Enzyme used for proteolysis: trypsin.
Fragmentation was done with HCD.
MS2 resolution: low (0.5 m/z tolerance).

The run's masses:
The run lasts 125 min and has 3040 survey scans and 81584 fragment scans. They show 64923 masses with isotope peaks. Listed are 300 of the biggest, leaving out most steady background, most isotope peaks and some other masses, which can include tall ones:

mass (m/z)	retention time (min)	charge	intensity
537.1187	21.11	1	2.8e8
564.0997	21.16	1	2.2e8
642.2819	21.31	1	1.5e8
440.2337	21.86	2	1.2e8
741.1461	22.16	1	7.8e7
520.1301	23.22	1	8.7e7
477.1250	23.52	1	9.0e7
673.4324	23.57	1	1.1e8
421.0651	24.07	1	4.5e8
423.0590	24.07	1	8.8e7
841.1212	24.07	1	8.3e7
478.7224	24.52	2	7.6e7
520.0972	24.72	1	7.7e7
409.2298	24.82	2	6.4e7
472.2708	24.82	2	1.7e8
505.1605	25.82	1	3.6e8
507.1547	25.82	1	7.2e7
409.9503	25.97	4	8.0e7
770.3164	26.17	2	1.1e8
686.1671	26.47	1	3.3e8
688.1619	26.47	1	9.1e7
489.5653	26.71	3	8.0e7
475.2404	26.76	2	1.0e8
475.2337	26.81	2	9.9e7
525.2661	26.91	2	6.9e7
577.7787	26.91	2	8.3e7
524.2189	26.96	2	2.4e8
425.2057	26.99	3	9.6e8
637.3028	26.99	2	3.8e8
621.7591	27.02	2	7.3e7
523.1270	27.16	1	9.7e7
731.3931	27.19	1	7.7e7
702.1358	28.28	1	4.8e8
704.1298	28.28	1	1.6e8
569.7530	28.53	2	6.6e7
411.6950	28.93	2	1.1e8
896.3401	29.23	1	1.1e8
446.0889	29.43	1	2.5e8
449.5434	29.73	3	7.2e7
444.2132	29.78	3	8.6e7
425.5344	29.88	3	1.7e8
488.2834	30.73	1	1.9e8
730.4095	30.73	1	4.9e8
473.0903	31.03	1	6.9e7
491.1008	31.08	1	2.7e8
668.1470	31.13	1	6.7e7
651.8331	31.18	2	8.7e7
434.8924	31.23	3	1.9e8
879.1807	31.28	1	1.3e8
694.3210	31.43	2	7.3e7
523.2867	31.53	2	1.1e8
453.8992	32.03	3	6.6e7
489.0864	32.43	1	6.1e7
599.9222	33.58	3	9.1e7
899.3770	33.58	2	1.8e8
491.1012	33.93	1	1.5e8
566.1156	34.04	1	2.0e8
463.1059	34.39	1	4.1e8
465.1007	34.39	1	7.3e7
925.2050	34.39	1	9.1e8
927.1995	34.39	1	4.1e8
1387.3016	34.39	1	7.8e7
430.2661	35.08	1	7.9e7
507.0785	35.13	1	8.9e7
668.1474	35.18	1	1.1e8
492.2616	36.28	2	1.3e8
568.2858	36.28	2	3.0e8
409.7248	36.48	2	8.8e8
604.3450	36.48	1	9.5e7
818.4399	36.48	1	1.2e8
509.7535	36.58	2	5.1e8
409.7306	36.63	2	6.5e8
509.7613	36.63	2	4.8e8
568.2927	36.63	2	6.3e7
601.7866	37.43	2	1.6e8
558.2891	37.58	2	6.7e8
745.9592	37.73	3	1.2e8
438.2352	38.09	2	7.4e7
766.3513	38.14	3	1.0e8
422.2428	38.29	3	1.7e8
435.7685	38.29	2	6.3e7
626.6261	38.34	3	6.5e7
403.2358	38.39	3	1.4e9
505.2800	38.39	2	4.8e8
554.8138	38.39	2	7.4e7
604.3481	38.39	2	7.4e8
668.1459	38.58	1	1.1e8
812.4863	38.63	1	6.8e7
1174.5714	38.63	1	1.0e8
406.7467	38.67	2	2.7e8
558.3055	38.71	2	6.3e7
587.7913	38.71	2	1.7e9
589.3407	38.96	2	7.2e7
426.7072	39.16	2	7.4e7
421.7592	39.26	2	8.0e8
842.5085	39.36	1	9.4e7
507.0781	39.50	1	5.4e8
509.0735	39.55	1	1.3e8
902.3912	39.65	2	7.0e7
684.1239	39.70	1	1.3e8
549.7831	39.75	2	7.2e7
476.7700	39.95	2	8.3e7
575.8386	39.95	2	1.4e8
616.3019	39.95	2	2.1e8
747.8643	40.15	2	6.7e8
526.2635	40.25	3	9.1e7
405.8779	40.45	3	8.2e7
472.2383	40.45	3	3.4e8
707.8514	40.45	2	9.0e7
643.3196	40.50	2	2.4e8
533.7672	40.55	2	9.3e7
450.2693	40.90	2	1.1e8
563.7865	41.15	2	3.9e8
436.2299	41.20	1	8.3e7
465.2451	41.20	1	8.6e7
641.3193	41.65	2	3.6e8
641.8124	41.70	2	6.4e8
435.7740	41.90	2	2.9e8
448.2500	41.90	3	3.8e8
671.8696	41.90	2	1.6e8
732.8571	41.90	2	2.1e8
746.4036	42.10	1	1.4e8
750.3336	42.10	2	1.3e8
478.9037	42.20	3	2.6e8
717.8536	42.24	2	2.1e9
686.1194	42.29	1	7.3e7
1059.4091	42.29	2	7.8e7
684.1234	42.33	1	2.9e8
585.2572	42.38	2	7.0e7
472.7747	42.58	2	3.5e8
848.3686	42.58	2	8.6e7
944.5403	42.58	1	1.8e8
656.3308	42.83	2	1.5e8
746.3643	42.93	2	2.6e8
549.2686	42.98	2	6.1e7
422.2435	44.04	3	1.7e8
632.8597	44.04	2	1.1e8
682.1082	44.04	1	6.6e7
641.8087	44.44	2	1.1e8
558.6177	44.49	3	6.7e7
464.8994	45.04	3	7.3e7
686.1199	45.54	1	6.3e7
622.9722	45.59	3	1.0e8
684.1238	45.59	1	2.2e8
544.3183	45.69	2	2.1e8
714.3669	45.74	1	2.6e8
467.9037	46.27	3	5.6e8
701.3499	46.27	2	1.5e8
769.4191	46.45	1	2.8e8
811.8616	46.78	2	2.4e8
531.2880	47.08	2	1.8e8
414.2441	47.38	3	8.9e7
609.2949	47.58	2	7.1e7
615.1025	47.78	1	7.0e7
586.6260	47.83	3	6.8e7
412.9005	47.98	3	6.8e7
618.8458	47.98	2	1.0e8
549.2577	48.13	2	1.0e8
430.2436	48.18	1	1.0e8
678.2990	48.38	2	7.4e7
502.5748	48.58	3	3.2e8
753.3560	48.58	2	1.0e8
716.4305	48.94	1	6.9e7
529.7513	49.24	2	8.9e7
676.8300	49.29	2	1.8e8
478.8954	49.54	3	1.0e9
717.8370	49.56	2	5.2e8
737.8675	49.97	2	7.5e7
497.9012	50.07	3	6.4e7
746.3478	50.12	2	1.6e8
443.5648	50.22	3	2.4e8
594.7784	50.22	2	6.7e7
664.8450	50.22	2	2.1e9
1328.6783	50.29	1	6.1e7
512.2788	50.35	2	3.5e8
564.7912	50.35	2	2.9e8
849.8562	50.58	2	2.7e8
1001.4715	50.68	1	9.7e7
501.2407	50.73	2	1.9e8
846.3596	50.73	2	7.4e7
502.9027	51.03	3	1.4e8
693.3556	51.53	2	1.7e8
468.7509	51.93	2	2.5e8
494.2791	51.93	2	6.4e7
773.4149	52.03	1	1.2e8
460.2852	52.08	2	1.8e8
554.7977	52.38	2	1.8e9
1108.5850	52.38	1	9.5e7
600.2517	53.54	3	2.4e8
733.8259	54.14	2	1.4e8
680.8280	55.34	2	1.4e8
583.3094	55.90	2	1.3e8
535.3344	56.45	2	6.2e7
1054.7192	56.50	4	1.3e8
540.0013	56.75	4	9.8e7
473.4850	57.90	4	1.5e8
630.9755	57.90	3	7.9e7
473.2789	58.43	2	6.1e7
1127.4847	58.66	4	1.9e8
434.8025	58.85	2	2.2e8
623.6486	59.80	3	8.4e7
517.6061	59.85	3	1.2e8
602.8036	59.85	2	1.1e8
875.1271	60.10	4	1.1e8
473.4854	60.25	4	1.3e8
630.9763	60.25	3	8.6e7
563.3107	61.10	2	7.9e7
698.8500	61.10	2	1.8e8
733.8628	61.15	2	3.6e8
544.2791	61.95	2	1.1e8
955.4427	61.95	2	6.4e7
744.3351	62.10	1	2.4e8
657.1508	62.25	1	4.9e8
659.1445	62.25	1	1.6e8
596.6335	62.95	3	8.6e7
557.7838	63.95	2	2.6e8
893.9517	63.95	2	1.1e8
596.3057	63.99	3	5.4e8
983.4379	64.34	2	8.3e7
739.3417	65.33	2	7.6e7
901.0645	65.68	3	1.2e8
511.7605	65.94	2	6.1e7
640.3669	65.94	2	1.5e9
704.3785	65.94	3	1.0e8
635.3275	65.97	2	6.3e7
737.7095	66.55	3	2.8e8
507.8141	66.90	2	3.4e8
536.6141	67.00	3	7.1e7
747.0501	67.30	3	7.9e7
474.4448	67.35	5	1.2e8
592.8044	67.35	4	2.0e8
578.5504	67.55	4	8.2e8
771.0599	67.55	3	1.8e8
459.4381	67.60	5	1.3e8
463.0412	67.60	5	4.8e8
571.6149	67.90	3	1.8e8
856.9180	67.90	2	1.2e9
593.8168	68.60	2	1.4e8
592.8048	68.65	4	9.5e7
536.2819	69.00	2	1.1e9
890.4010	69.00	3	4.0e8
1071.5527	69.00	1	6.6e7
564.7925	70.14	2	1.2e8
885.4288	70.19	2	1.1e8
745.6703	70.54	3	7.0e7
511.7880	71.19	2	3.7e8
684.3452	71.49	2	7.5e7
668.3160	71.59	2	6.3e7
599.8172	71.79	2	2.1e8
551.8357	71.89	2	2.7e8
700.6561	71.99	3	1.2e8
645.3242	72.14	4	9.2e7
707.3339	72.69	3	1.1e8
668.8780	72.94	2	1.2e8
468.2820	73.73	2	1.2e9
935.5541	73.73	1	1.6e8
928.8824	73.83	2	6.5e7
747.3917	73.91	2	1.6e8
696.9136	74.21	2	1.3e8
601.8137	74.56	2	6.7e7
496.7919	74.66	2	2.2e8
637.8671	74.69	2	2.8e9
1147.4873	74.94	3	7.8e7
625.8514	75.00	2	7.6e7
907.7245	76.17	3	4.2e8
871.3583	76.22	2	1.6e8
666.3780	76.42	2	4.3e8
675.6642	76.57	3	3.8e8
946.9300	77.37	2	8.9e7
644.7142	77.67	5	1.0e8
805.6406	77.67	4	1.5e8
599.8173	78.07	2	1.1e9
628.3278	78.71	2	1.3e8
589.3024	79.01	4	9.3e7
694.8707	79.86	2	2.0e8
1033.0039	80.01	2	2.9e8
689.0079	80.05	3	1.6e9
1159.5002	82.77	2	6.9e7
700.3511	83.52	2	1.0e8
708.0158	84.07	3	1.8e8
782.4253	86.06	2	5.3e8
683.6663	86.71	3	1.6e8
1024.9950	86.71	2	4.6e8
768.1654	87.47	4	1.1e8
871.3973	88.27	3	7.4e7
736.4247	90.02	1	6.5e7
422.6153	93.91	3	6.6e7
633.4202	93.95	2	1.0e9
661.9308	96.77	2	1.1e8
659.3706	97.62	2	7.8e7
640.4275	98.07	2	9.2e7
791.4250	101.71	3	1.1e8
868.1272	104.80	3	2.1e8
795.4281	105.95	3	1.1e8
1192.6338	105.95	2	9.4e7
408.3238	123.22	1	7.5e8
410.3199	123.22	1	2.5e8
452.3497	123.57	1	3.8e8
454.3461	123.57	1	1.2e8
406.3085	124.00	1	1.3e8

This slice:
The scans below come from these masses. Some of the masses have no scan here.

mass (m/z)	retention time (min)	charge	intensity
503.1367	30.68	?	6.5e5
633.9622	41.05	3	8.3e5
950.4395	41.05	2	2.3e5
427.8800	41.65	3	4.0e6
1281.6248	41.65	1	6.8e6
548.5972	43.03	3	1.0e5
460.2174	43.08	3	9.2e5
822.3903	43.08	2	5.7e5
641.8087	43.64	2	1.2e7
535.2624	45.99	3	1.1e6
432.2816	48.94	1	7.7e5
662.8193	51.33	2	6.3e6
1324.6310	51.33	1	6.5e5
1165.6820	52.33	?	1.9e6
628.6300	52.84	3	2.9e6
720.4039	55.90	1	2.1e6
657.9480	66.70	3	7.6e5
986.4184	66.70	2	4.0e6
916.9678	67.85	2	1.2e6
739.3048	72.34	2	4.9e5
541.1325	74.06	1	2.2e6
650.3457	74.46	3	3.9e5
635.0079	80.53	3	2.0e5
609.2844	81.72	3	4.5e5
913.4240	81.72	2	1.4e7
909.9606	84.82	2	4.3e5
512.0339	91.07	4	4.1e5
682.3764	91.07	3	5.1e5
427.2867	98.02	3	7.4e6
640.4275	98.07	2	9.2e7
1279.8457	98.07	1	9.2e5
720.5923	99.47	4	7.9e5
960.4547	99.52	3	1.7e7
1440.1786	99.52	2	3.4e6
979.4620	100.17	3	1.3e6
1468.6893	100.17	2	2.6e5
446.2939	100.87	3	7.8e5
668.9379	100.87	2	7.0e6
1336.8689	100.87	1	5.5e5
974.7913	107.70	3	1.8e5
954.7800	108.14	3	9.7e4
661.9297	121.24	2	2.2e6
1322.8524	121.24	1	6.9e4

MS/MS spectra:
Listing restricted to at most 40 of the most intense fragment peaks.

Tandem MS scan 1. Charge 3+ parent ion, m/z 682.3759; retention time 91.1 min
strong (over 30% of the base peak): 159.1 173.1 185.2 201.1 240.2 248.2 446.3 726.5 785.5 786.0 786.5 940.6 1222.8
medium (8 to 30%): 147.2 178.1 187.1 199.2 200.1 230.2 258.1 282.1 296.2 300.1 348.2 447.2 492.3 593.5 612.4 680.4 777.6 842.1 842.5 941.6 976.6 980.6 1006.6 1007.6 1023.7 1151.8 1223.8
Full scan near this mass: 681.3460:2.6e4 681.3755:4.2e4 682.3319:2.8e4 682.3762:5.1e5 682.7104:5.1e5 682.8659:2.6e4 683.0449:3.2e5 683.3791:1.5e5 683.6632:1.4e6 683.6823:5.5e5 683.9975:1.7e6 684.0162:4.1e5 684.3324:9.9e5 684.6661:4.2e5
Fragment matches:
| m/z | ion |
|---|---|
| 147.2 | y(1) +K |
| 248.2 | y(2) +T |
| 1023.7 | b(9) |
| 786.0 | b(14)++ |
| 230.2 | y(2)-H2O |
| 842.5 | y(8)-NH3 |
What it could be:
* HRVSQLSSQYLALSNLTK, 0.90

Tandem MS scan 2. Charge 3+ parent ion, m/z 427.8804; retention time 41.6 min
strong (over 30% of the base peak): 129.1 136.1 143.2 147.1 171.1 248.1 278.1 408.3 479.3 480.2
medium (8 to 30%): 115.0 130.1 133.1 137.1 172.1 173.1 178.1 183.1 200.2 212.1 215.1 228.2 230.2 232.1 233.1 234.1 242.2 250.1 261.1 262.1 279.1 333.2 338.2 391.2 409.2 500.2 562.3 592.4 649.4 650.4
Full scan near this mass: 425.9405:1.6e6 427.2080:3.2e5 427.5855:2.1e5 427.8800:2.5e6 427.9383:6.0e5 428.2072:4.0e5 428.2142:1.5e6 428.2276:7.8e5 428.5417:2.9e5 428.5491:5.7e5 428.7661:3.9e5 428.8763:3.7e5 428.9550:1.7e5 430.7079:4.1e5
Fragment matches:
| m/z | ion |
|---|---|
| 147.1 | y(1) +K |
| 248.1 | y(2) +T |
| 408.3 | y(3) +C(+57.02) |
| 479.3 | y(4) +A |
| 592.4 | y(5) +I |
| 649.4 | y(6) +G |
| 278.1 | b(2) +YN |
| 391.2 | b(3) +L |
| 562.3 | b(5) +NG |
| 129.1 | y(1)-H2O |
| 230.2 | y(2)-H2O |
| 261.1 | b(2)-NH3 |
| 250.1 | a(2) |
| 136.1 | Y immonium |
| 409.2 | y(3) iso1 |
| 480.2 | y(4) iso1 |
| 650.4 | y(6) iso1 |
What it could be:
* YNLNGAGIAC(+57.02)TK, 0.99

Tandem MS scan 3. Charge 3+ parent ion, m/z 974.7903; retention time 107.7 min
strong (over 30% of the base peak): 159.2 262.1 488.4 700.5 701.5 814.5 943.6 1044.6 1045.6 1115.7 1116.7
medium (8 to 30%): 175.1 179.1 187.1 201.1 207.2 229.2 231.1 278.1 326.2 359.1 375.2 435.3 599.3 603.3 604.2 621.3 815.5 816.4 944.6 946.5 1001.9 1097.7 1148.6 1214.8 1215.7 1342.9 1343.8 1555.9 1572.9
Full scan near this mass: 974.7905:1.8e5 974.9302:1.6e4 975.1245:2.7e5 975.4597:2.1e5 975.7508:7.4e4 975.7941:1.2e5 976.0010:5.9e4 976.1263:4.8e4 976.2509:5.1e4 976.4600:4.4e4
Fragment matches:
| m/z | ion |
|---|---|
| 175.1 | y(1) +R |
| 262.1 | y(2) +S |
| 375.2 | y(3) +I |
| 488.4 | y(4) +L |
| 700.5 | y(6) +PD |
| 814.5 | y(7) +N |
| 943.6 | y(8) +E |
| 1044.6 | y(9) +T |
| 1115.7 | y(10) +A |
| 1214.8 | y(11) +V |
| 1342.9 | y(12) +Q |
| 1572.9 | y(14) +TE |
| 207.2 | b(1) +(+43.01)-Y |
| 435.3 | b(3) +NN |
| 621.3 | b(4) +W |
| 1097.7 | y(10)-H2O |
| 946.5 | b(7)-H2O |
| 179.1 | a(1) |
| 603.3 | b(4)-H2O or y(5) |
| 159.2 | W immonium |
| 815.5 | y(7) iso1 |
| 944.6 | y(8) iso1 |
| 1045.6 | y(9) iso1 |
| 1116.7 | y(10) iso1 |
| 1215.7 | y(11) iso1 |
| 1343.8 | y(12) iso1 |
What it could be:
* (+43.01)-YNNWETIEAWTEQVATENPDLISR, 0.65

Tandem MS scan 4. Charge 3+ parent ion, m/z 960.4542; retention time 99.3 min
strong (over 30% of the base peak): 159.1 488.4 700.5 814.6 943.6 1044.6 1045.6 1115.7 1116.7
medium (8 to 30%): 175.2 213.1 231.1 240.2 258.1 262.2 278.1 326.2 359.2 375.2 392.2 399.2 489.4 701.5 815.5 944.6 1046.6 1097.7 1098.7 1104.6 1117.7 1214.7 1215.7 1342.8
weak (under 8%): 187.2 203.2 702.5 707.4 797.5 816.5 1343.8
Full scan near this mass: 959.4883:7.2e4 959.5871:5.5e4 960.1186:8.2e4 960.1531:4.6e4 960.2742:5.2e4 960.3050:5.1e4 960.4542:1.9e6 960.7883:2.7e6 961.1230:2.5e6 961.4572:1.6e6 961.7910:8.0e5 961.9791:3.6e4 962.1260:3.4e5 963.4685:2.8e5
Fragment matches:
| m/z | ion |
|---|---|
| 175.2 | y(1) +R |
| 262.2 | y(2) +S |
| 488.4 | y(4) +LI |
| 700.5 | y(6) +PD |
| 814.6 | y(7) +N |
| 943.6 | y(8) +E |
| 1044.6 | y(9) +T |
| 1115.7 | y(10) +A |
| 1214.7 | y(11) +V |
| 1342.8 | y(12) +Q |
| 278.1 | b(2) +YN |
| 392.2 | b(3) +N |
| 707.4 | b(5) +WE |
| 797.5 | y(7)-NH3 |
| 1097.7 | y(10)-H2O |
| 1104.6 | b(9)-NH3 |
| 375.2 | y(3) or b(3)-NH3 |
| 159.1 | W immonium |
| 489.4 | y(4) iso1 |
| 701.5 | y(6) iso1 |
| 815.5 | y(7) iso1 |
| 944.6 | y(8) iso1 |
| 1045.6 | y(9) iso1 |
| 1116.7 | y(10) iso1 |
| 1215.7 | y(11) iso1 |
| 1343.8 | y(12) iso1 |
What it could be:
* YNNWETIEAWTEQVATENPDLISR, 0.99

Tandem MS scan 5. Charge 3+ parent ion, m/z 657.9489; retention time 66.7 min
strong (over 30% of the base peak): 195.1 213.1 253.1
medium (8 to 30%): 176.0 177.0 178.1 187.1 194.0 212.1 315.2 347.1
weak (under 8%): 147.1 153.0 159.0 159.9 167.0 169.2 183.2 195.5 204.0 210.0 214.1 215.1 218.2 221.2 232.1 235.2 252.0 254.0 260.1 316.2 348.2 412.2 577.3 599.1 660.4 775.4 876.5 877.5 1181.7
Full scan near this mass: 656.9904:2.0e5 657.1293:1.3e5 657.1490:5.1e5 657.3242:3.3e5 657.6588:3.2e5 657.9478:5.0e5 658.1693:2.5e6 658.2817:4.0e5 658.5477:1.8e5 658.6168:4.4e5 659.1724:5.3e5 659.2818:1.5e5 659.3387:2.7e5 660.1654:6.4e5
Fragment matches:
| m/z | ion |
|---|---|
| 147.1 | y(1) +K |
| 218.2 | y(2) +A |
| 315.2 | y(3) +P |
| 660.4 | y(6) +TED |
| 775.4 | y(7) +D |
| 876.5 | y(8) +T |
| 1181.7 | y(11) +GTF |
| 215.1 | b(2) +DV |
| 412.2 | y(4)-H2O |
| 187.1 | a(2) |
| 347.1 | a(3) |
What it could be:
* DVC(+57.02)ADMVGTFTDTEDPAK, 0.90

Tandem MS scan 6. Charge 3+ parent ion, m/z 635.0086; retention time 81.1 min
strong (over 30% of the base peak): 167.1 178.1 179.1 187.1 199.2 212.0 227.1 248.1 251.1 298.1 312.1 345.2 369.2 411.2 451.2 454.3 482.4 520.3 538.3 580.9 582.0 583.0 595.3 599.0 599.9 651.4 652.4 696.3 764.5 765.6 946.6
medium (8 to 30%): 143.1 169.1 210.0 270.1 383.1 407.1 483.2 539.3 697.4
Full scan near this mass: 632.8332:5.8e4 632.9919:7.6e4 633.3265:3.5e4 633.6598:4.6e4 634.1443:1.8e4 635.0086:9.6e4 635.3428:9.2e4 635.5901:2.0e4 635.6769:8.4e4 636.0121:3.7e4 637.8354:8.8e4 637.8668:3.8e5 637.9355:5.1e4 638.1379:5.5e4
Fragment matches:
| m/z | ion |
|---|---|
| 248.1 | y(2) +ND |
| 345.2 | y(3) +P |
| 595.3 | y(5) +HL |
| 298.1 | y(5)++ |
| 451.2 | b(4) |
| 538.3 | b(5) +S |
| 270.1 | b(5)++ |
| 651.4 | b(6) +L |
| 764.5 | b(7) +L |
| 383.1 | b(7)++ |
| 199.2 | a(2) |
| 520.3 | b(5)-H2O or b(14)+++ |
| 652.4 | b(6) iso1 |
| 765.6 | b(7) iso1 |
What it could be:
* LLSHSLLVTLAC(+57.02)HLPND, 0.99

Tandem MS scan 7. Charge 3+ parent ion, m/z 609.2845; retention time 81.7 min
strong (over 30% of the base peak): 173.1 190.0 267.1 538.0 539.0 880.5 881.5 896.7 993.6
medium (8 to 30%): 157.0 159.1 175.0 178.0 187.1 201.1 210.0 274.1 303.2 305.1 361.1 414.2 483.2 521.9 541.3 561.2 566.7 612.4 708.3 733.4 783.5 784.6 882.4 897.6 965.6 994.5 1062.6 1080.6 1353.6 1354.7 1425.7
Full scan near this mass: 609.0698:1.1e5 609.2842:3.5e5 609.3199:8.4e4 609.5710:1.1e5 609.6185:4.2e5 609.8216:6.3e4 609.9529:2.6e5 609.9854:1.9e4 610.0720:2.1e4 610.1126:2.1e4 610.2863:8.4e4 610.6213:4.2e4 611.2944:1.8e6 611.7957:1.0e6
Fragment matches:
| m/z | ion |
|---|---|
| 190.0 | y(2) +GN |
| 303.2 | y(3) +L |
| 561.2 | b(4) |
| 708.3 | b(5) +F |
| 880.5 | b(7) +GD |
| 993.6 | b(8) +L |
| 1080.6 | b(9) +S |
| 1353.6 | b(12) +SAD |
| 173.1 | y(2)-NH3 |
| 1062.6 | b(9)-H2O |
| 267.1 | a(2) |
| 881.5 | b(7) iso1 |
| 994.5 | b(8) iso1 |
What it could be:
* FFEHFGDLSSADAVLGN, 0.99

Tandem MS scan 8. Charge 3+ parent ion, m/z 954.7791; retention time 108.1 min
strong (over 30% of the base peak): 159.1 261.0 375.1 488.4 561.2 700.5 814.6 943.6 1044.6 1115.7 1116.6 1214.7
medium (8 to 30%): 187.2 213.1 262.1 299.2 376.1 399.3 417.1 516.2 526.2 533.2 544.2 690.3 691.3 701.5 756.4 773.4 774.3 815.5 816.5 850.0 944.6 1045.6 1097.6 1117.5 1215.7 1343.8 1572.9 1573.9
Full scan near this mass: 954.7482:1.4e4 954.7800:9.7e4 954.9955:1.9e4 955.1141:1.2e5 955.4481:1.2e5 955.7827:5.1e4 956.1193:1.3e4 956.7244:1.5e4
Relative to scan 4, this peptide measures about 17.03 Da lighter. Shared peaks include scan 4's y(4), y(6), y(7), y(8), y(9), y(10) and y(11). Shifted by that mass: that scan's b(2) to 261.0, b(3) to 375.1, b(5) to 690.3.
Fragment matches:
| m/z | ion |
|---|---|
| 488.4 | y(4) |
| 700.5 | y(6) +PD |
| 814.6 | y(7) +N |
| 943.6 | y(8) +E |
| 1044.6 | y(9) +T |
| 1115.7 | y(10) +A |
| 1214.7 | y(11) +V |
| 1572.9 | y(14) +TEQ |
| 261.0 | b(2) +YN(-17.03) |
| 375.1 | b(3) +N |
| 561.2 | b(4) +W |
| 690.3 | b(5) +E |
| 1097.6 | y(10)-H2O |
| 544.2 | b(4)-NH3 |
| 773.4 | b(6)-H2O |
| 533.2 | a(4) |
| 159.1 | W immonium |
| 376.1 | b(3) iso1 |
| 701.5 | y(6) iso1 |
| 815.5 | y(7) iso1 |
| 944.6 | y(8) iso1 |
| 1045.6 | y(9) iso1 |
| 1116.6 | y(10) iso1 |
| 1215.7 | y(11) iso1 |
What it could be:
* YN(-17.03)NWETIEAWTEQVATENPDLISR, 0.50
* YNN(-17.03)WETIEAWTEQVATENPDLISR, 0.25

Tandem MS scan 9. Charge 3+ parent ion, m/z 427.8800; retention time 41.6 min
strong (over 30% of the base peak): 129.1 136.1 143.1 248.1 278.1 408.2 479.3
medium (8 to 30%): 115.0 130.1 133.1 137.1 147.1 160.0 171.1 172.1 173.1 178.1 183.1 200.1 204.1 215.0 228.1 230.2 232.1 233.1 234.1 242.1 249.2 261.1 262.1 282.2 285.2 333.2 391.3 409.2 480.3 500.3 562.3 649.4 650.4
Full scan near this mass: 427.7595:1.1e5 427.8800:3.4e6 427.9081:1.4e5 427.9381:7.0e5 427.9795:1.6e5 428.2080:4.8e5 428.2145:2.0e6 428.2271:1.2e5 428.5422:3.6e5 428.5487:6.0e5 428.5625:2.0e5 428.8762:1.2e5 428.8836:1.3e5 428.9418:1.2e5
Same precursor as scan 2 and at about the same time. Recurring here: that scan's b(2), b(3), b(5), y(1), y(2), y(3), y(4) and y(6).
Fragment matches:
| m/z | ion |
|---|---|
| 147.1 | y(1) +K |
| 248.1 | y(2) +T |
| 408.2 | y(3) +C(+57.02) |
| 479.3 | y(4) +A |
| 649.4 | y(6) +GI |
| 278.1 | b(2) +YN |
| 391.3 | b(3) +L |
| 562.3 | b(5) +NG |
| 129.1 | y(1)-H2O |
| 230.2 | y(2)-H2O |
| 261.1 | b(2)-NH3 |
| 136.1 | Y immonium |
| 409.2 | y(3) iso1 |
| 480.3 | y(4) iso1 |
| 650.4 | y(6) iso1 |
What it could be:
* YNLNGAGIAC(+57.02)TK, 0.99

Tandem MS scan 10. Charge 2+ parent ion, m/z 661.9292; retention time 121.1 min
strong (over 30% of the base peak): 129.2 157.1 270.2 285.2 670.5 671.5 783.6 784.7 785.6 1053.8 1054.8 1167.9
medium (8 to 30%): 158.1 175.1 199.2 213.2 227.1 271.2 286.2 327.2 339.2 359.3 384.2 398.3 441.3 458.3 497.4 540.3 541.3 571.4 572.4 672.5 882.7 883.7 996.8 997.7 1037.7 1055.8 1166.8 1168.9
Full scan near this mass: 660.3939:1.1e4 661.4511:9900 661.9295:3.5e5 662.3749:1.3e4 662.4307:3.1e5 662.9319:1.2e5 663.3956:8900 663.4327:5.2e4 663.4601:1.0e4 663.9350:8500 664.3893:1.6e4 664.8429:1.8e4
Fragment matches:
| m/z | ion |
|---|---|
| 175.1 | y(1) +R |
| 359.3 | y(3) +LA |
| 458.3 | y(4) +V |
| 571.4 | y(5) +I |
| 670.5 | y(6) +V |
| 783.6 | y(7) +L |
| 882.7 | y(8) +V |
| 996.8 | y(9) +N |
| 1053.8 | y(10) +G |
| 1166.8 | y(11) +L |
| 157.1 | b(1) +(+43.01)-L |
| 270.2 | b(2) +L |
| 327.2 | b(3) +G |
| 441.3 | b(4) +N |
| 540.3 | b(5) +V |
| 129.2 | a(1) |
What it could be:
* (+43.01)-LLGNVLVIVLAR, 0.90

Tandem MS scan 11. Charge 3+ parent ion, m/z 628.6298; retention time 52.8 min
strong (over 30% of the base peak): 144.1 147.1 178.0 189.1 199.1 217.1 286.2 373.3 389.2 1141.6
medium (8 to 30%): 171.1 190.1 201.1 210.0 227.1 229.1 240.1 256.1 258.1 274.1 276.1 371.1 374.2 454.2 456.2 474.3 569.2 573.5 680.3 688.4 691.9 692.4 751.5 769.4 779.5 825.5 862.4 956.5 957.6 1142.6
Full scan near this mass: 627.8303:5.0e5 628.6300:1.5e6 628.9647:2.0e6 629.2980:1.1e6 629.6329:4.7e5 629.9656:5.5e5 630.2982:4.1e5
Fragment matches:
| m/z | ion |
|---|---|
| 147.1 | y(1) +K |
| 276.1 | y(2) +E |
| 373.3 | y(3) +P |
| 474.3 | y(4) +T |
| 573.5 | y(5) +V |
| 688.4 | y(6) +D |
| 825.5 | y(7) +H |
| 956.5 | y(8) +M |
| 1141.6 | y(10) +GQ |
| 691.9 | y(12)++ +LQ |
| 217.1 | b(2) +DT |
| 274.1 | b(3) +G |
| 389.2 | b(4) +D |
| 258.1 | y(2)-H2O |
| 199.1 | b(2)-H2O |
| 256.1 | b(3)-H2O |
| 371.1 | b(4)-H2O |
| 189.1 | a(2) |
| 374.2 | y(3) iso1 |
| 1142.6 | y(10) iso1 |
What it could be:
* DTGDLLQGQMHDVTPEK, 0.99

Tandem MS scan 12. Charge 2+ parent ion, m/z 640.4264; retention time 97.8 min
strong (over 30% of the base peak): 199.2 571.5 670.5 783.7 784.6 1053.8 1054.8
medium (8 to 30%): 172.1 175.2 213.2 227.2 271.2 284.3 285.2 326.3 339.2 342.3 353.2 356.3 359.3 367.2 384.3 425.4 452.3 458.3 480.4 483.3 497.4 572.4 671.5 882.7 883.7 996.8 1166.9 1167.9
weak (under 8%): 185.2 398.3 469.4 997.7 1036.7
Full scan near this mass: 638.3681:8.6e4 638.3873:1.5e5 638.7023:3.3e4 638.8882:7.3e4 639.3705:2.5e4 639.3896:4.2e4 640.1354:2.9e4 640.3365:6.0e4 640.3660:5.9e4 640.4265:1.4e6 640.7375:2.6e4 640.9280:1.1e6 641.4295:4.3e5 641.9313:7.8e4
Relative to scan 10, the neutral mass is about 43.01 Da lighter. Shared peaks include that scan's y(4), y(5), y(6), y(7), y(8), y(9), y(10) and y(11). Moved by the same mass: scan 10's b(2) to 227.2, b(3) to 284.3, b(4) to 398.3, b(5) to 497.4.
Fragment matches:
| m/z | ion |
|---|---|
| 175.2 | y(1) +R |
| 359.3 | y(3) +LA |
| 458.3 | y(4) +V |
| 571.5 | y(5) +I |
| 670.5 | y(6) +V |
| 783.7 | y(7) +L |
| 882.7 | y(8) +V |
| 996.8 | y(9) +N |
| 1053.8 | y(10) +G |
| 1166.9 | y(11) +L |
| 227.2 | b(2) +LL |
| 284.3 | b(3) +G |
| 398.3 | b(4) +N |
| 497.4 | b(5) +V |
| 342.3 | y(3)-NH3 |
| 1036.7 | y(10)-NH3 |
| 480.4 | b(5)-NH3 |
| 199.2 | a(2) |
| 469.4 | a(5) |
| 572.4 | y(5) iso1 |
| 671.5 | y(6) iso1 |
| 784.6 | y(7) iso1 |
| 883.7 | y(8) iso1 |
| 997.7 | y(9) iso1 |
| 1054.8 | y(10) iso1 |
| 1167.9 | y(11) iso1 |
What it could be:
* LLGNVLVIVLAR, 0.99

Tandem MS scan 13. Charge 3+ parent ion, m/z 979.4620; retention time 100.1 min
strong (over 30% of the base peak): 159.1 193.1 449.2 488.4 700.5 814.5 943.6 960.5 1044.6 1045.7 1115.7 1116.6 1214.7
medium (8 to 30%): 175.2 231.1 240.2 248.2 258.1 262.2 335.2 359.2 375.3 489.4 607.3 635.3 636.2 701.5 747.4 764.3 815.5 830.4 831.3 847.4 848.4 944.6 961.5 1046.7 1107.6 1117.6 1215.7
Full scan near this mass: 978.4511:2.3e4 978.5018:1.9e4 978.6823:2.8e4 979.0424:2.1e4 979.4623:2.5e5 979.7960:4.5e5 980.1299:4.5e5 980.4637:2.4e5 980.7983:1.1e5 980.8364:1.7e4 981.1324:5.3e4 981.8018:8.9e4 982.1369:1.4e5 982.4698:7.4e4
Relative to scan 4, the neutral mass is about 57.02 Da heavier. The peaks in common include scan 4's y(2), y(4), y(6), y(7), y(8), y(9), y(10) and y(11). Moved by the same mass: scan 4's b(2) to 335.2, b(3) to 449.2, b(5) to 764.3.
Fragment matches:
| m/z | ion |
|---|---|
| 175.2 | y(1) +R |
| 262.2 | y(2) +S |
| 375.3 | y(3) +I |
| 488.4 | y(4) +L |
| 700.5 | y(6) +PD |
| 814.5 | y(7) +N |
| 943.6 | y(8) +E |
| 1044.6 | y(9) +T |
| 1115.7 | y(10) +A |
| 1214.7 | y(11) +V |
| 335.2 | b(2) +(+57.02)-YN |
| 449.2 | b(3) +N |
| 635.3 | b(4) +W |
| 764.3 | b(5) +E |
| 1107.6 | b(8) +TIE |
| 747.4 | b(5)-NH3 |
| 847.4 | b(6)-H2O |
| 960.5 | b(7)-H2O |
| 193.1 | a(1) |
| 607.3 | a(4) |
| 159.1 | W immonium |
| 489.4 | y(4) iso1 |
| 701.5 | y(6) iso1 |
| 815.5 | y(7) iso1 |
| 944.6 | y(8) iso1 |
| 961.5 | b(7)-H2O iso1 |
| 1045.7 | y(9) iso1 |
| 1116.6 | y(10) iso1 |
| 1215.7 | y(11) iso1 |
What it could be:
* (+57.02)-YNNWETIEAWTEQVATENPDLISR, 0.65

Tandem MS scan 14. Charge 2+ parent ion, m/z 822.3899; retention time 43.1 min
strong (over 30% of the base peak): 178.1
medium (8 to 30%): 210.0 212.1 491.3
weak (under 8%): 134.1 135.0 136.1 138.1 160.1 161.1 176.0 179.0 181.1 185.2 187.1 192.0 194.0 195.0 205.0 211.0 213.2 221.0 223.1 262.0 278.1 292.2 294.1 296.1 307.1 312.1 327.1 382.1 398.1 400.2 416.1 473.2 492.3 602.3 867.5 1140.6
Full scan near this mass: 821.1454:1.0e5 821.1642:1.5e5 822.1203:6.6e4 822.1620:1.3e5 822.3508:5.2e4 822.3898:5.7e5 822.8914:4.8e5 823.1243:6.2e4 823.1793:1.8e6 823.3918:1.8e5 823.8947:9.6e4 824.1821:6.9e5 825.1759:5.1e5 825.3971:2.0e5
Fragment matches:
| m/z | ion |
|---|---|
| 307.1 | y(2) +C(+57.02)K |
| 491.3 | y(4) +PS |
| 1140.6 | y(10) |
| 602.3 | y(5)-NH3 |
| 185.2 | a(2) |
| 136.1 | Y immonium |
| 492.3 | y(4) iso1 |
What it could be:
* VIYQSGETFQPSC(+57.02)K, 0.90

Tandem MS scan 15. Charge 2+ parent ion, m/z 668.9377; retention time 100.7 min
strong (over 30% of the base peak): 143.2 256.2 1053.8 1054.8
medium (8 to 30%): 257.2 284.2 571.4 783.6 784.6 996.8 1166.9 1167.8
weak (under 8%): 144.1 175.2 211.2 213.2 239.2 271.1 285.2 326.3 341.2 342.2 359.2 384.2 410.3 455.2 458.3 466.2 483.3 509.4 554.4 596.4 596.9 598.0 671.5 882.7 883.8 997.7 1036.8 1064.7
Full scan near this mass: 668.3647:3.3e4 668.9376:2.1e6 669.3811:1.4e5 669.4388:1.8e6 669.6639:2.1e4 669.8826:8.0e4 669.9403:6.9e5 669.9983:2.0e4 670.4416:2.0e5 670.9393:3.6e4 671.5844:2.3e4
Compared with scan 12, this peptide measures about 57.02 Da heavier. The peaks in common include scan 12's y(3), y(4), y(5), y(7), y(8), y(9), y(10) and y(11). Shifted by that mass: that scan's b(2) to 284.2, b(4) to 455.2.
Fragment matches:
| m/z | ion |
|---|---|
| 175.2 | y(1) +R |
| 359.2 | y(3) +LA |
| 458.3 | y(4) +V |
| 571.4 | y(5) +I |
| 783.6 | y(7) +LV |
| 882.7 | y(8) +V |
| 996.8 | y(9) +N |
| 1053.8 | y(10) +G |
| 1166.9 | y(11) +L |
| 284.2 | b(2) +(+57.02)-LL |
| 455.2 | b(4) +GN |
| 1036.8 | y(10)-NH3 |
| 143.2 | a(1) |
| 256.2 | a(2) |
| 784.6 | y(7) iso1 |
| 883.8 | y(8) iso1 |
| 997.7 | y(9) iso1 |
| 1054.8 | y(10) iso1 |
| 1167.8 | y(11) iso1 |
What it could be:
* (+57.02)-LLGNVLVIVLAR, 0.90

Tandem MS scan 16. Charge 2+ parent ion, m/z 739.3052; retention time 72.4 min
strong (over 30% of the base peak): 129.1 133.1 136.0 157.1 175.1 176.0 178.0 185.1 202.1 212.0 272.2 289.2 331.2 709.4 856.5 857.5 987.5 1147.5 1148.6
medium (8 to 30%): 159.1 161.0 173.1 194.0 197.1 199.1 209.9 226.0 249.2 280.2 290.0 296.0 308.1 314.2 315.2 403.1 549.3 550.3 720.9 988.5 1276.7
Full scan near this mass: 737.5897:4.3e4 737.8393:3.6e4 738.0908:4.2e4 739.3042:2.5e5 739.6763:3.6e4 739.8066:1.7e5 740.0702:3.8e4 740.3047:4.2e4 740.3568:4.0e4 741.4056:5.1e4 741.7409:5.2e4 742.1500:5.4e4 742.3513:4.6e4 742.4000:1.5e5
Fragment matches:
| m/z | ion |
|---|---|
| 175.1 | y(1) +R |
| 289.2 | y(2) +N |
| 549.3 | y(4) +FL |
| 709.4 | y(5) +C(+57.02) |
| 856.5 | y(6) +F |
| 987.5 | y(7) +M |
| 1147.5 | y(8) +C(+57.02) |
| 1276.7 | y(9) +E |
| 202.1 | b(2) +SN |
| 331.2 | b(3) +E |
| 157.1 | y(1)-H2O |
| 272.2 | y(2)-NH3 |
| 185.1 | b(2)-NH3 |
| 314.2 | b(3)-NH3 |
| 857.5 | y(6) iso1 |
| 988.5 | y(7) iso1 |
| 1148.6 | y(8) iso1 |
What it could be:
* SNEC(+57.02)MFC(+57.02)FLNR, 0.99

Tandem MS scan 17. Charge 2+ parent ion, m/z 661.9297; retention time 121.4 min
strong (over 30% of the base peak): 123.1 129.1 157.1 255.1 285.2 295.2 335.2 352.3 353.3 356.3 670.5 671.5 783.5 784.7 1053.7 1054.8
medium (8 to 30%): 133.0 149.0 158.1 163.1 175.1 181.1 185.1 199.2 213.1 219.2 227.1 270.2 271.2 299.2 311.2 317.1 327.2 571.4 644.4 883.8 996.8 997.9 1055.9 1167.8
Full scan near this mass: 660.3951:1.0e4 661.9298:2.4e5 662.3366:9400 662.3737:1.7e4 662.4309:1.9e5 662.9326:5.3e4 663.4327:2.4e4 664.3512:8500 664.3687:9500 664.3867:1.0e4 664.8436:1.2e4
Same precursor as scan 10 and at about the same time. Recurring here: scan 10's b(2), b(3), y(1), y(5), y(6), y(7), y(9) and y(10).
Fragment matches:
| m/z | ion |
|---|---|
| 175.1 | y(1) +R |
| 571.4 | y(5) |
| 670.5 | y(6) +V |
| 783.5 | y(7) +L |
| 996.8 | y(9) +NV |
| 1053.7 | y(10) +G |
| 157.1 | b(1) +(+43.01)-L |
| 270.2 | b(2) +L |
| 327.2 | b(3) +G |
| 129.1 | a(1) |
| 299.2 | a(3) |
| 671.5 | y(6) iso1 |
| 997.9 | y(9) iso1 |
What it could be:
* (+43.01)-LLGNVLVIVLAR, 0.85

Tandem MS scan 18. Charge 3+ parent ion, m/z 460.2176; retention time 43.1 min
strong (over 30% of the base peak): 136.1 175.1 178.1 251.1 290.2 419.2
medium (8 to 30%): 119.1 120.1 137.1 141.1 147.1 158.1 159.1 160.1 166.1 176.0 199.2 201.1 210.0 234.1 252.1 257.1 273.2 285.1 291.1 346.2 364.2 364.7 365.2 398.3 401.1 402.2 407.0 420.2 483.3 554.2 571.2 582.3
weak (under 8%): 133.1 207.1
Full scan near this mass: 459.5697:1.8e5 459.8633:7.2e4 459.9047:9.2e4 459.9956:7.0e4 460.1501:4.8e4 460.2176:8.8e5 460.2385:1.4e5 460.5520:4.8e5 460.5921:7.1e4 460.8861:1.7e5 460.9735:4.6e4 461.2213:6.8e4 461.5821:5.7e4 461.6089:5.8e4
Fragment matches:
| m/z | ion |
|---|---|
| 175.1 | y(1) +R |
| 290.2 | y(2) +D |
| 419.2 | y(3) +E |
| 582.3 | y(4) +Y |
| 364.2 | b(3) +LIH |
| 158.1 | y(1)-NH3 |
| 273.2 | y(2)-NH3 |
| 346.2 | b(3)-H2O |
| 199.2 | a(2) |
| 483.3 | a(4) |
| 120.1 | F immonium |
| 136.1 | Y immonium |
| 420.2 | y(3) iso1 |
What it could be:
* LIHFGNDYEDR, 0.98

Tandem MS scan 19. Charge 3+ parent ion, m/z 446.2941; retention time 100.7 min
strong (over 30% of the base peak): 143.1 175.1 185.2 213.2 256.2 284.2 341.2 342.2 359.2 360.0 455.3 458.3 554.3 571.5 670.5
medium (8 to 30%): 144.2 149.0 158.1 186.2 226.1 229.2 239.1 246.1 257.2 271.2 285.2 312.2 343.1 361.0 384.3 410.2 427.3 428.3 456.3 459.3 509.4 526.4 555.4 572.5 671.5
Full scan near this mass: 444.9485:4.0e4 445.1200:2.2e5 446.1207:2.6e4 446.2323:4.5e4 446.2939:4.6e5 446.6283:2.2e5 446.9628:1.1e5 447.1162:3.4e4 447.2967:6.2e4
The same neutral mass as scan 15, in a different charge state and at about the same time. The peaks in common include that scan's b(2), b(4), y(1), y(3), y(4) and y(5).
Fragment matches:
| m/z | ion |
|---|---|
| 175.1 | y(1) +R |
| 246.1 | y(2) +A |
| 359.2 | y(3) +L |
| 458.3 | y(4) +V |
| 571.5 | y(5) +I |
| 670.5 | y(6) +V |
| 284.2 | b(2) +(+57.02)-LL |
| 341.2 | b(3) +G |
| 455.3 | b(4) +N |
| 554.3 | b(5) +V |
| 158.1 | y(1)-NH3 |
| 229.2 | y(2)-NH3 |
| 143.1 | a(1) |
| 256.2 | a(2) |
| 427.3 | a(4) |
| 456.3 | b(4) iso1 |
| 459.3 | y(4) iso1 |
| 555.4 | b(5) iso1 |
| 572.5 | y(5) iso1 |
| 671.5 | y(6) iso1 |
What it could be:
* (+57.02)-LLGNVLVIVLAR, 0.75

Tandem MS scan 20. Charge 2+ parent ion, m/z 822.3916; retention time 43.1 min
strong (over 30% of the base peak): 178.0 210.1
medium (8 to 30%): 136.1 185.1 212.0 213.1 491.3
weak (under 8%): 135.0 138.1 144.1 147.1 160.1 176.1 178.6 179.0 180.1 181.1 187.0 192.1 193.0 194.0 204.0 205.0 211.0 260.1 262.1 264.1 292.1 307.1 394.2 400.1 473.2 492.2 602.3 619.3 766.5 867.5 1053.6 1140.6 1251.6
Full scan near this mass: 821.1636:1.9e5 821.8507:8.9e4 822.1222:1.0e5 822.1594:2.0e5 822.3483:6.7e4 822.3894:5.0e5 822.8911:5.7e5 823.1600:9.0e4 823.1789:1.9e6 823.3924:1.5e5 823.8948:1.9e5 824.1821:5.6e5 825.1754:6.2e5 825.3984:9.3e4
Same precursor as scan 14 and at about the same time. The peaks in common include that scan's y(2), y(4) and y(10).
Fragment matches:
| m/z | ion |
|---|---|
| 147.1 | y(1) +K |
| 307.1 | y(2) +C(+57.02) |
| 394.2 | y(3) +S |
| 491.3 | y(4) +P |
| 619.3 | y(5) +Q |
| 766.5 | y(6) +F |
| 867.5 | y(7) +T |
| 1053.6 | y(9) +GE |
| 1140.6 | y(10) +S |
| 473.2 | y(4)-H2O |
| 602.3 | y(5)-NH3 |
| 1251.6 | y(11)-NH3 |
| 185.1 | a(2) |
| 136.1 | Y immonium |
| 492.2 | y(4) iso1 |
What it could be:
* VIYQSGETFQPSC(+57.02)K, 0.99

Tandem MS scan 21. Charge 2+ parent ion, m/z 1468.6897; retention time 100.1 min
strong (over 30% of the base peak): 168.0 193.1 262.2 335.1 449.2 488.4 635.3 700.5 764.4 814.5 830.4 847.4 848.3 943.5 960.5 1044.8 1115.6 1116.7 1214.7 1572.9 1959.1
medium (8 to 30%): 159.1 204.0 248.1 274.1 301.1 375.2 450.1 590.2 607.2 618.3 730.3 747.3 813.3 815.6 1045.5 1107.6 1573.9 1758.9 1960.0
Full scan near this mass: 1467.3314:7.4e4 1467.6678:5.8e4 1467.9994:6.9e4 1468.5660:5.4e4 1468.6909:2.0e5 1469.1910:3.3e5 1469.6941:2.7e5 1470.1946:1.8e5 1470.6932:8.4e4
Compared with scan 4, the neutral mass is about 57.02 Da heavier. Recurring here: scan 4's y(2), y(4), y(6), y(7), y(8), y(9), y(10) and y(11). Moved by the same mass: scan 4's b(2) to 335.1, b(3) to 449.2, b(5) to 764.4.
Fragment matches:
| m/z | ion |
|---|---|
| 262.2 | y(2) +SR |
| 375.2 | y(3) +I |
| 488.4 | y(4) +L |
| 700.5 | y(6) +PD |
| 814.5 | y(7) +N |
| 943.5 | y(8) +E |
| 1044.8 | y(9) +T |
| 1115.6 | y(10) +A |
| 1214.7 | y(11) +V |
| 1572.9 | y(14) +TEQ |
| 1758.9 | y(15) +W |
| 1959.1 | y(17) +EA |
| 335.1 | b(2) +(+57.02)-YN |
| 449.2 | b(3) +N |
| 635.3 | b(4) +W |
| 764.4 | b(5) +E |
| 1107.6 | b(8) +TIE |
| 618.3 | b(4)-NH3 |
| 747.3 | b(5)-NH3 |
| 847.4 | b(6)-H2O |
| 960.5 | b(7)-H2O |
| 193.1 | a(1) |
| 159.1 | W immonium |
| 450.1 | b(3) iso1 |
| 815.6 | y(7) iso1 |
| 848.3 | b(6)-H2O iso1 |
| 1116.7 | y(10) iso1 |
| 1573.9 | y(14) iso1 |
| 1960.0 | y(17) iso1 |
What it could be:
* (+57.02)-YNNWETIEAWTEQVATENPDLISR, 0.70

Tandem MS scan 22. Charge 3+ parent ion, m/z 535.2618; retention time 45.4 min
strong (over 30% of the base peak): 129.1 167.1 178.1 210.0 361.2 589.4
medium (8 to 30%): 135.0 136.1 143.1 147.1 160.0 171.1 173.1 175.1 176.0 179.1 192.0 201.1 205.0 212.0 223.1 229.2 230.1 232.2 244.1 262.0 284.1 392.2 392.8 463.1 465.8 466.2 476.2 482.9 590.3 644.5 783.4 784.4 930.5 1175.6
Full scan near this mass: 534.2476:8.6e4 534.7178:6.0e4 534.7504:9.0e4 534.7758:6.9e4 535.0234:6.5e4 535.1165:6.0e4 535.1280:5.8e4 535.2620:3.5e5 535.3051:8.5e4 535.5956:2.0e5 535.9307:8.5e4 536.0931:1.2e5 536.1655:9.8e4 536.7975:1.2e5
Fragment matches:
| m/z | ion |
|---|---|
| 175.1 | y(1) +R |
| 232.2 | y(2) +G |
| 361.2 | y(3) +E |
| 476.2 | y(4) +D |
| 589.4 | y(5) +L |
| 783.4 | y(6) +H(+57.02) |
| 392.2 | y(6)++ |
| 262.0 | y(6)+++ |
| 930.5 | y(7) +F |
| 465.8 | y(7)++ |
| 644.5 | y(10)++ +LED |
| 590.3 | y(5) iso1 |
What it could be:
* KTSLEDFH(+57.02)LDEGR, 0.90

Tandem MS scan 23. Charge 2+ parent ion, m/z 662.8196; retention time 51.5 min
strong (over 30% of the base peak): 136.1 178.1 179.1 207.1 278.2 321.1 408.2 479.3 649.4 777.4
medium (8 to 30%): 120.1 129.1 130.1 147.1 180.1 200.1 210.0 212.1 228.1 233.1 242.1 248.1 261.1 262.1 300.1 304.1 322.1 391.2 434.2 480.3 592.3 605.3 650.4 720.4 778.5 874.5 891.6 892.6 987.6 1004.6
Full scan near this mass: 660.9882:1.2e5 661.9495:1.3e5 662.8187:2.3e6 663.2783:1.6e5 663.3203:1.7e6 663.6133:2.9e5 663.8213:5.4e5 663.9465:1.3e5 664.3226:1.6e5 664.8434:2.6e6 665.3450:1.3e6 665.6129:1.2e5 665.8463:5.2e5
Against scan 2, this peptide measures about 43.01 Da heavier. Recurring here: that scan's y(1), y(2), y(3), y(4), y(5) and y(6). Moved by the same mass: scan 2's b(2) to 321.1, b(3) to 434.2, b(5) to 605.3.
Fragment matches:
| m/z | ion |
|---|---|
| 147.1 | y(1) +K |
| 248.1 | y(2) +T |
| 408.2 | y(3) +C(+57.02) |
| 479.3 | y(4) +A |
| 592.3 | y(5) +I |
| 649.4 | y(6) +G |
| 720.4 | y(7) +A |
| 777.4 | y(8) +G |
| 891.6 | y(9) +N |
| 1004.6 | y(10) +L |
| 207.1 | b(1) +(+43.01)-Y |
| 321.1 | b(2) +N |
| 434.2 | b(3) +L |
| 605.3 | b(5) +NG |
| 129.1 | y(1)-H2O |
| 391.2 | y(3)-NH3 |
| 304.1 | b(2)-NH3 |
| 179.1 | a(1) |
| 136.1 | Y immonium |
| 480.3 | y(4) iso1 |
| 650.4 | y(6) iso1 |
| 778.5 | y(8) iso1 |
| 892.6 | y(9) iso1 |
What it could be:
* (+43.01)-YNLNGAGIAC(+57.02)TK, 0.85

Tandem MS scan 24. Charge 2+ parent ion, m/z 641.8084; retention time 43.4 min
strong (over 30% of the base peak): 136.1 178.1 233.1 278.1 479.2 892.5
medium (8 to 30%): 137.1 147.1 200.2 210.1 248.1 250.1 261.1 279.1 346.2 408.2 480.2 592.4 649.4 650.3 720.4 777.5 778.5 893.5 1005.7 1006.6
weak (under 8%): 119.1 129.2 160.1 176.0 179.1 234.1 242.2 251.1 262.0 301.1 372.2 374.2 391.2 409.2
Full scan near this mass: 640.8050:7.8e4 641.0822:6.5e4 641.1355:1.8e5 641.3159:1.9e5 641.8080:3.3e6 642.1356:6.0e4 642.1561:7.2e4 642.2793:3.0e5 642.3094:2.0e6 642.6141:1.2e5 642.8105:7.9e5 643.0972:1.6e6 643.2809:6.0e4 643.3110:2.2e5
Against scan 2, the neutral mass is about 0.98 Da heavier. The peaks in common include scan 2's b(2), y(1), y(2), y(3), y(4), y(5) and y(6).
Fragment matches:
| m/z | ion |
|---|---|
| 147.1 | y(1) +K |
| 248.1 | y(2) +T |
| 408.2 | y(3) +C(+57.02) |
| 479.2 | y(4) +A |
| 592.4 | y(5) +I |
| 649.4 | y(6) +G |
| 720.4 | y(7) +A |
| 777.5 | y(8) +G |
| 892.5 | y(9) +N(+0.98) |
| 1005.7 | y(10) +L |
| 278.1 | b(2) +YN |
| 129.2 | y(1)-H2O |
| 261.1 | b(2)-NH3 |
| 374.2 | b(3)-NH3 |
| 250.1 | a(2) |
| 409.2 | y(3) iso1 |
| 480.2 | y(4) iso1 |
| 650.3 | y(6) iso1 |
| 778.5 | y(8) iso1 |
| 893.5 | y(9) iso1 |
| 1006.6 | y(10) iso1 |
What it could be:
* YNLN(+0.98)GAGIAC(+57.02)TK, 0.98

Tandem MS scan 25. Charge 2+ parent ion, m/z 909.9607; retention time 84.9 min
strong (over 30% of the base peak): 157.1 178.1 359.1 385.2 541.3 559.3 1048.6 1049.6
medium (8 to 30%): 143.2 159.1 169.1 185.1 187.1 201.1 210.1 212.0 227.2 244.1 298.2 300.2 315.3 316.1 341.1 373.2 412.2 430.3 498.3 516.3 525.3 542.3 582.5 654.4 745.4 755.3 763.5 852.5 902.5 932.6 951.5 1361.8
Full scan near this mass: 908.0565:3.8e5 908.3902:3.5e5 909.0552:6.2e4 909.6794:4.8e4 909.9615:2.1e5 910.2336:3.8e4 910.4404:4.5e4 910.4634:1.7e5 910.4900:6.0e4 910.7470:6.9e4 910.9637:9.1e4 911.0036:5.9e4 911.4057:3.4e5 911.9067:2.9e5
Fragment matches:
| m/z | ion |
|---|---|
| 852.5 | y(7) |
| 951.5 | y(8) +V |
| 1048.6 | y(9) +P |
| 1361.8 | y(12) +TLV |
| 157.1 | b(1) +(+43.01)-L |
| 244.1 | b(2) +S |
| 359.1 | b(3) +D |
| 559.3 | b(5) +VT |
| 341.1 | b(3)-H2O |
| 541.3 | b(5)-H2O |
| 654.4 | b(6)-H2O |
| 430.3 | a(4) |
| 542.3 | b(5)-H2O iso1 |
| 1049.6 | y(9) iso1 |
What it could be:
* (+43.01)-LSDVTLVPVSC(+57.02)SELEK, 0.85

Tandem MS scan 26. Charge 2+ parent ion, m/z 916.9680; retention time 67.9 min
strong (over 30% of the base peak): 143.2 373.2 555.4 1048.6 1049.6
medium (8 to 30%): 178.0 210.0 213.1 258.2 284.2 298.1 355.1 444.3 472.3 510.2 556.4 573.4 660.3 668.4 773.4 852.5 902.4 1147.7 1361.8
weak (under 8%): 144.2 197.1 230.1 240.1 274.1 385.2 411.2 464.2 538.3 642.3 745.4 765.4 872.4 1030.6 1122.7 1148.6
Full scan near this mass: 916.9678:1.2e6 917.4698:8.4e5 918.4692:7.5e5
Against scan 25, this peptide measures about 14.01 Da heavier. Shared peaks include that scan's y(7), y(9) and y(12). Shifted by that mass: scan 25's b(2) to 258.2, b(3) to 373.2, b(5) to 573.4.
Fragment matches:
| m/z | ion |
|---|---|
| 765.4 | y(6) |
| 852.5 | y(7) +S |
| 1048.6 | y(9) +PV |
| 1147.7 | y(10) +V |
| 1361.8 | y(12) +TL |
| 258.2 | b(2) +(+57.02)-LS |
| 373.2 | b(3) +D |
| 472.3 | b(4) +V |
| 573.4 | b(5) +T |
| 1030.6 | y(9)-H2O |
| 240.1 | b(2)-H2O |
| 355.1 | b(3)-H2O |
| 555.4 | b(5)-H2O |
| 668.4 | b(6)-H2O |
| 143.2 | a(1) |
| 230.1 | a(2) |
| 444.3 | a(4) |
| 556.4 | b(5)-H2O iso1 |
| 1049.6 | y(9) iso1 |
| 1148.6 | y(10) iso1 |
What it could be:
* (+57.02)-LSDVTLVPVSC(+57.02)SELEK, 0.70

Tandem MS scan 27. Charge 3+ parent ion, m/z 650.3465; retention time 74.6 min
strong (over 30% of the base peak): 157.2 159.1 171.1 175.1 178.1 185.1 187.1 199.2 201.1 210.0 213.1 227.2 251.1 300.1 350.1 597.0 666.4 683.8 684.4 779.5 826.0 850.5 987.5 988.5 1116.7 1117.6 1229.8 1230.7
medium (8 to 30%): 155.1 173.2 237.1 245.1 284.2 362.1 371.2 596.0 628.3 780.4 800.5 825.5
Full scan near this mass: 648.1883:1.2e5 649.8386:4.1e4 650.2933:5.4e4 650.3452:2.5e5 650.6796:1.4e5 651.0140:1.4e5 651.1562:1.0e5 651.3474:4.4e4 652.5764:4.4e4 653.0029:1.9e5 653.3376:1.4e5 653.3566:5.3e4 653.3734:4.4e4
Fragment matches:
| m/z | ion |
|---|---|
| 175.1 | y(1) +R |
| 666.4 | y(5) |
| 779.5 | y(6) +I |
| 850.5 | y(7) +A |
| 987.5 | y(8) +H |
| 1116.7 | y(9) +E |
| 1229.8 | y(10) +L |
| 683.8 | y(11)++ +H |
| 825.5 | y(14)++ +ALV |
| 187.1 | b(2) +AD |
| 300.1 | b(3) +I |
| 371.2 | b(4) +A |
| 157.2 | y(1)-H2O |
| 159.1 | a(2) |
| 780.4 | y(6) iso1 |
| 988.5 | y(8) iso1 |
| 1117.6 | y(9) iso1 |
| 1230.7 | y(10) iso1 |
What it could be:
* ADIALVHLEHAIQFSER, 0.99

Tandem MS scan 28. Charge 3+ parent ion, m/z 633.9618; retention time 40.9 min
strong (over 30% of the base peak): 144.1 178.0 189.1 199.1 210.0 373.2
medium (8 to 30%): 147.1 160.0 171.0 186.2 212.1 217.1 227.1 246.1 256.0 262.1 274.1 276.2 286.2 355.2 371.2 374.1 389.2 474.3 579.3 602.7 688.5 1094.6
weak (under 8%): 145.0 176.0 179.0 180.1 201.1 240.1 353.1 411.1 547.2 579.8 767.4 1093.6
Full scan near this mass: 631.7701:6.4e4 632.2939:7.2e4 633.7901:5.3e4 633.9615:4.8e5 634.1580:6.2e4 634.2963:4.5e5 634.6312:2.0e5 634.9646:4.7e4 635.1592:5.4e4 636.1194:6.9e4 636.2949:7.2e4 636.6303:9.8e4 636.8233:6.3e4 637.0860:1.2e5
Relative to scan 11, this peptide measures about 16.00 Da heavier. Shared peaks include that scan's b(2), b(3), b(4), y(1), y(2), y(3), y(4) and y(6).
Fragment matches:
| m/z | ion |
|---|---|
| 147.1 | y(1) +K |
| 276.2 | y(2) +E |
| 373.2 | y(3) +P |
| 474.3 | y(4) +T |
| 688.5 | y(6) +DV |
| 579.3 | y(10)++ |
| 217.1 | b(2) +DT |
| 274.1 | b(3) +G |
| 389.2 | b(4) +D |
| 355.2 | y(3)-H2O |
| 199.1 | b(2)-H2O |
| 256.0 | b(3)-H2O |
| 371.2 | b(4)-H2O |
| 189.1 | a(2) |
| 246.1 | a(3) |
| 374.1 | y(3) iso1 |
What it could be:
* DTGDLLQGQM(+15.99)HDVTPEK, 0.98

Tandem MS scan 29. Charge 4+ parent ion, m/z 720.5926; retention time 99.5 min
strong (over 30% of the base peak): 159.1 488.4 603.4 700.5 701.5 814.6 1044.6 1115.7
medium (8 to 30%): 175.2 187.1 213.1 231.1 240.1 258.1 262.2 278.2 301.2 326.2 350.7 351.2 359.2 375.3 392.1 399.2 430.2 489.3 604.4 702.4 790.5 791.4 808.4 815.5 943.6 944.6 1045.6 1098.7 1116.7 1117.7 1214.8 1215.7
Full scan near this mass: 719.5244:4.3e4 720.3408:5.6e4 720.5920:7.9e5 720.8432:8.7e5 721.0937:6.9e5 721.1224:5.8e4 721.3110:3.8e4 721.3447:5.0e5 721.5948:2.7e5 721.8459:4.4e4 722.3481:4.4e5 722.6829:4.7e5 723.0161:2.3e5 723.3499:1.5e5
The same neutral mass as scan 4, at another charge and at about the same time. The peaks in common include that scan's y(2), y(4), y(6), y(7), y(8), y(9), y(10) and y(11).
Fragment matches:
| m/z | ion |
|---|---|
| 175.2 | y(1) +R |
| 262.2 | y(2) +S |
| 375.3 | y(3) +I |
| 488.4 | y(4) +L |
| 603.4 | y(5) +D |
| 700.5 | y(6) +P |
| 814.6 | y(7) +N |
| 943.6 | y(8) +E |
| 1044.6 | y(9) +T |
| 1115.7 | y(10) +A |
| 1214.8 | y(11) +V |
| 278.2 | b(2) +YN |
| 392.1 | b(3) +N |
| 808.4 | b(6) +WET |
| 1098.7 | y(10)-NH3 |
| 791.4 | b(6)-NH3 |
| 159.1 | W immonium |
| 489.3 | y(4) iso1 |
| 604.4 | y(5) iso1 |
| 701.5 | y(6) iso1 |
| 815.5 | y(7) iso1 |
| 944.6 | y(8) iso1 |
| 1045.6 | y(9) iso1 |
| 1116.7 | y(10) iso1 |
What it could be:
* YNNWETIEAWTEQVATENPDLISR, 0.99

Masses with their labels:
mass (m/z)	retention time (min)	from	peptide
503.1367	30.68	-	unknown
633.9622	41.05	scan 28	DTGDLLQGQM(+15.99)HDVTPEK
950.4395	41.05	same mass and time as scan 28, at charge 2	DTGDLLQGQM(+15.99)HDVTPEK
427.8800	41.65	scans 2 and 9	YNLNGAGIAC(+57.02)TK
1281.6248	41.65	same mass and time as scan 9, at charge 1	YNLNGAGIAC(+57.02)TK
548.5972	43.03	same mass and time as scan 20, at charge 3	VIYQSGETFQPSC(+57.02)K
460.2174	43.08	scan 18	LIHFGNDYEDR
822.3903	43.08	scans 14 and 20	VIYQSGETFQPSC(+57.02)K
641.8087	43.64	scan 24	YNLN(+0.98)GAGIAC(+57.02)TK
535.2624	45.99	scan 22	KTSLEDFH(+57.02)LDEGR
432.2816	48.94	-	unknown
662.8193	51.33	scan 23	(+43.01)-YNLNGAGIAC(+57.02)TK
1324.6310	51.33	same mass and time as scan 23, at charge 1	(+43.01)-YNLNGAGIAC(+57.02)TK
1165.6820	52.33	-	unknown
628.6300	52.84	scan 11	DTGDLLQGQMHDVTPEK
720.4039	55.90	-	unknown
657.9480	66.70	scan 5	DVC(+57.02)ADMVGTFTDTEDPAK
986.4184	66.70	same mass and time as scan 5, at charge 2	DVC(+57.02)ADMVGTFTDTEDPAK
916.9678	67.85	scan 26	(+57.02)-LSDVTLVPVSC(+57.02)SELEK (uncertain)
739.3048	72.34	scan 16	SNEC(+57.02)MFC(+57.02)FLNR
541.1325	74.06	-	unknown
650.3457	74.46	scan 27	ADIALVHLEHAIQFSER
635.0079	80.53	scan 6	LLSHSLLVTLAC(+57.02)HLPND
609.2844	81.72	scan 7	FFEHFGDLSSADAVLGN
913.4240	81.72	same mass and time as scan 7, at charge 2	FFEHFGDLSSADAVLGN
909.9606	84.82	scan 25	(+43.01)-LSDVTLVPVSC(+57.02)SELEK
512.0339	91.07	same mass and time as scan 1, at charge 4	HRVSQLSSQYLALSNLTK
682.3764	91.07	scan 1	HRVSQLSSQYLALSNLTK
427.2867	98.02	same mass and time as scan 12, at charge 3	LLGNVLVIVLAR
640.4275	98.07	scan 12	LLGNVLVIVLAR
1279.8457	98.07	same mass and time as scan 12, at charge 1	LLGNVLVIVLAR
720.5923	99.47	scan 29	YNNWETIEAWTEQVATENPDLISR
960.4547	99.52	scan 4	YNNWETIEAWTEQVATENPDLISR
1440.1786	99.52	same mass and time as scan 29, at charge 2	YNNWETIEAWTEQVATENPDLISR
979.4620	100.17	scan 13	(+57.02)-YNNWETIEAWTEQVATENPDLISR (uncertain)
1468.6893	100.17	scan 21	(+57.02)-YNNWETIEAWTEQVATENPDLISR (uncertain)
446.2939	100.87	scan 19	(+57.02)-LLGNVLVIVLAR (uncertain)
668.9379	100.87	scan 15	(+57.02)-LLGNVLVIVLAR
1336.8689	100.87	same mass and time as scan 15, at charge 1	(+57.02)-LLGNVLVIVLAR
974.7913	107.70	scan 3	(+43.01)-YNNWETIEAWTEQVATENPDLISR (uncertain)
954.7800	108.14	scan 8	YN(-17.03)NWETIEAWTEQVATENPDLISR (uncertain)
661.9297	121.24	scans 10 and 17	(+43.01)-LLGNVLVIVLAR
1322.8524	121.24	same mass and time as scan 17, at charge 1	(+43.01)-LLGNVLVIVLAR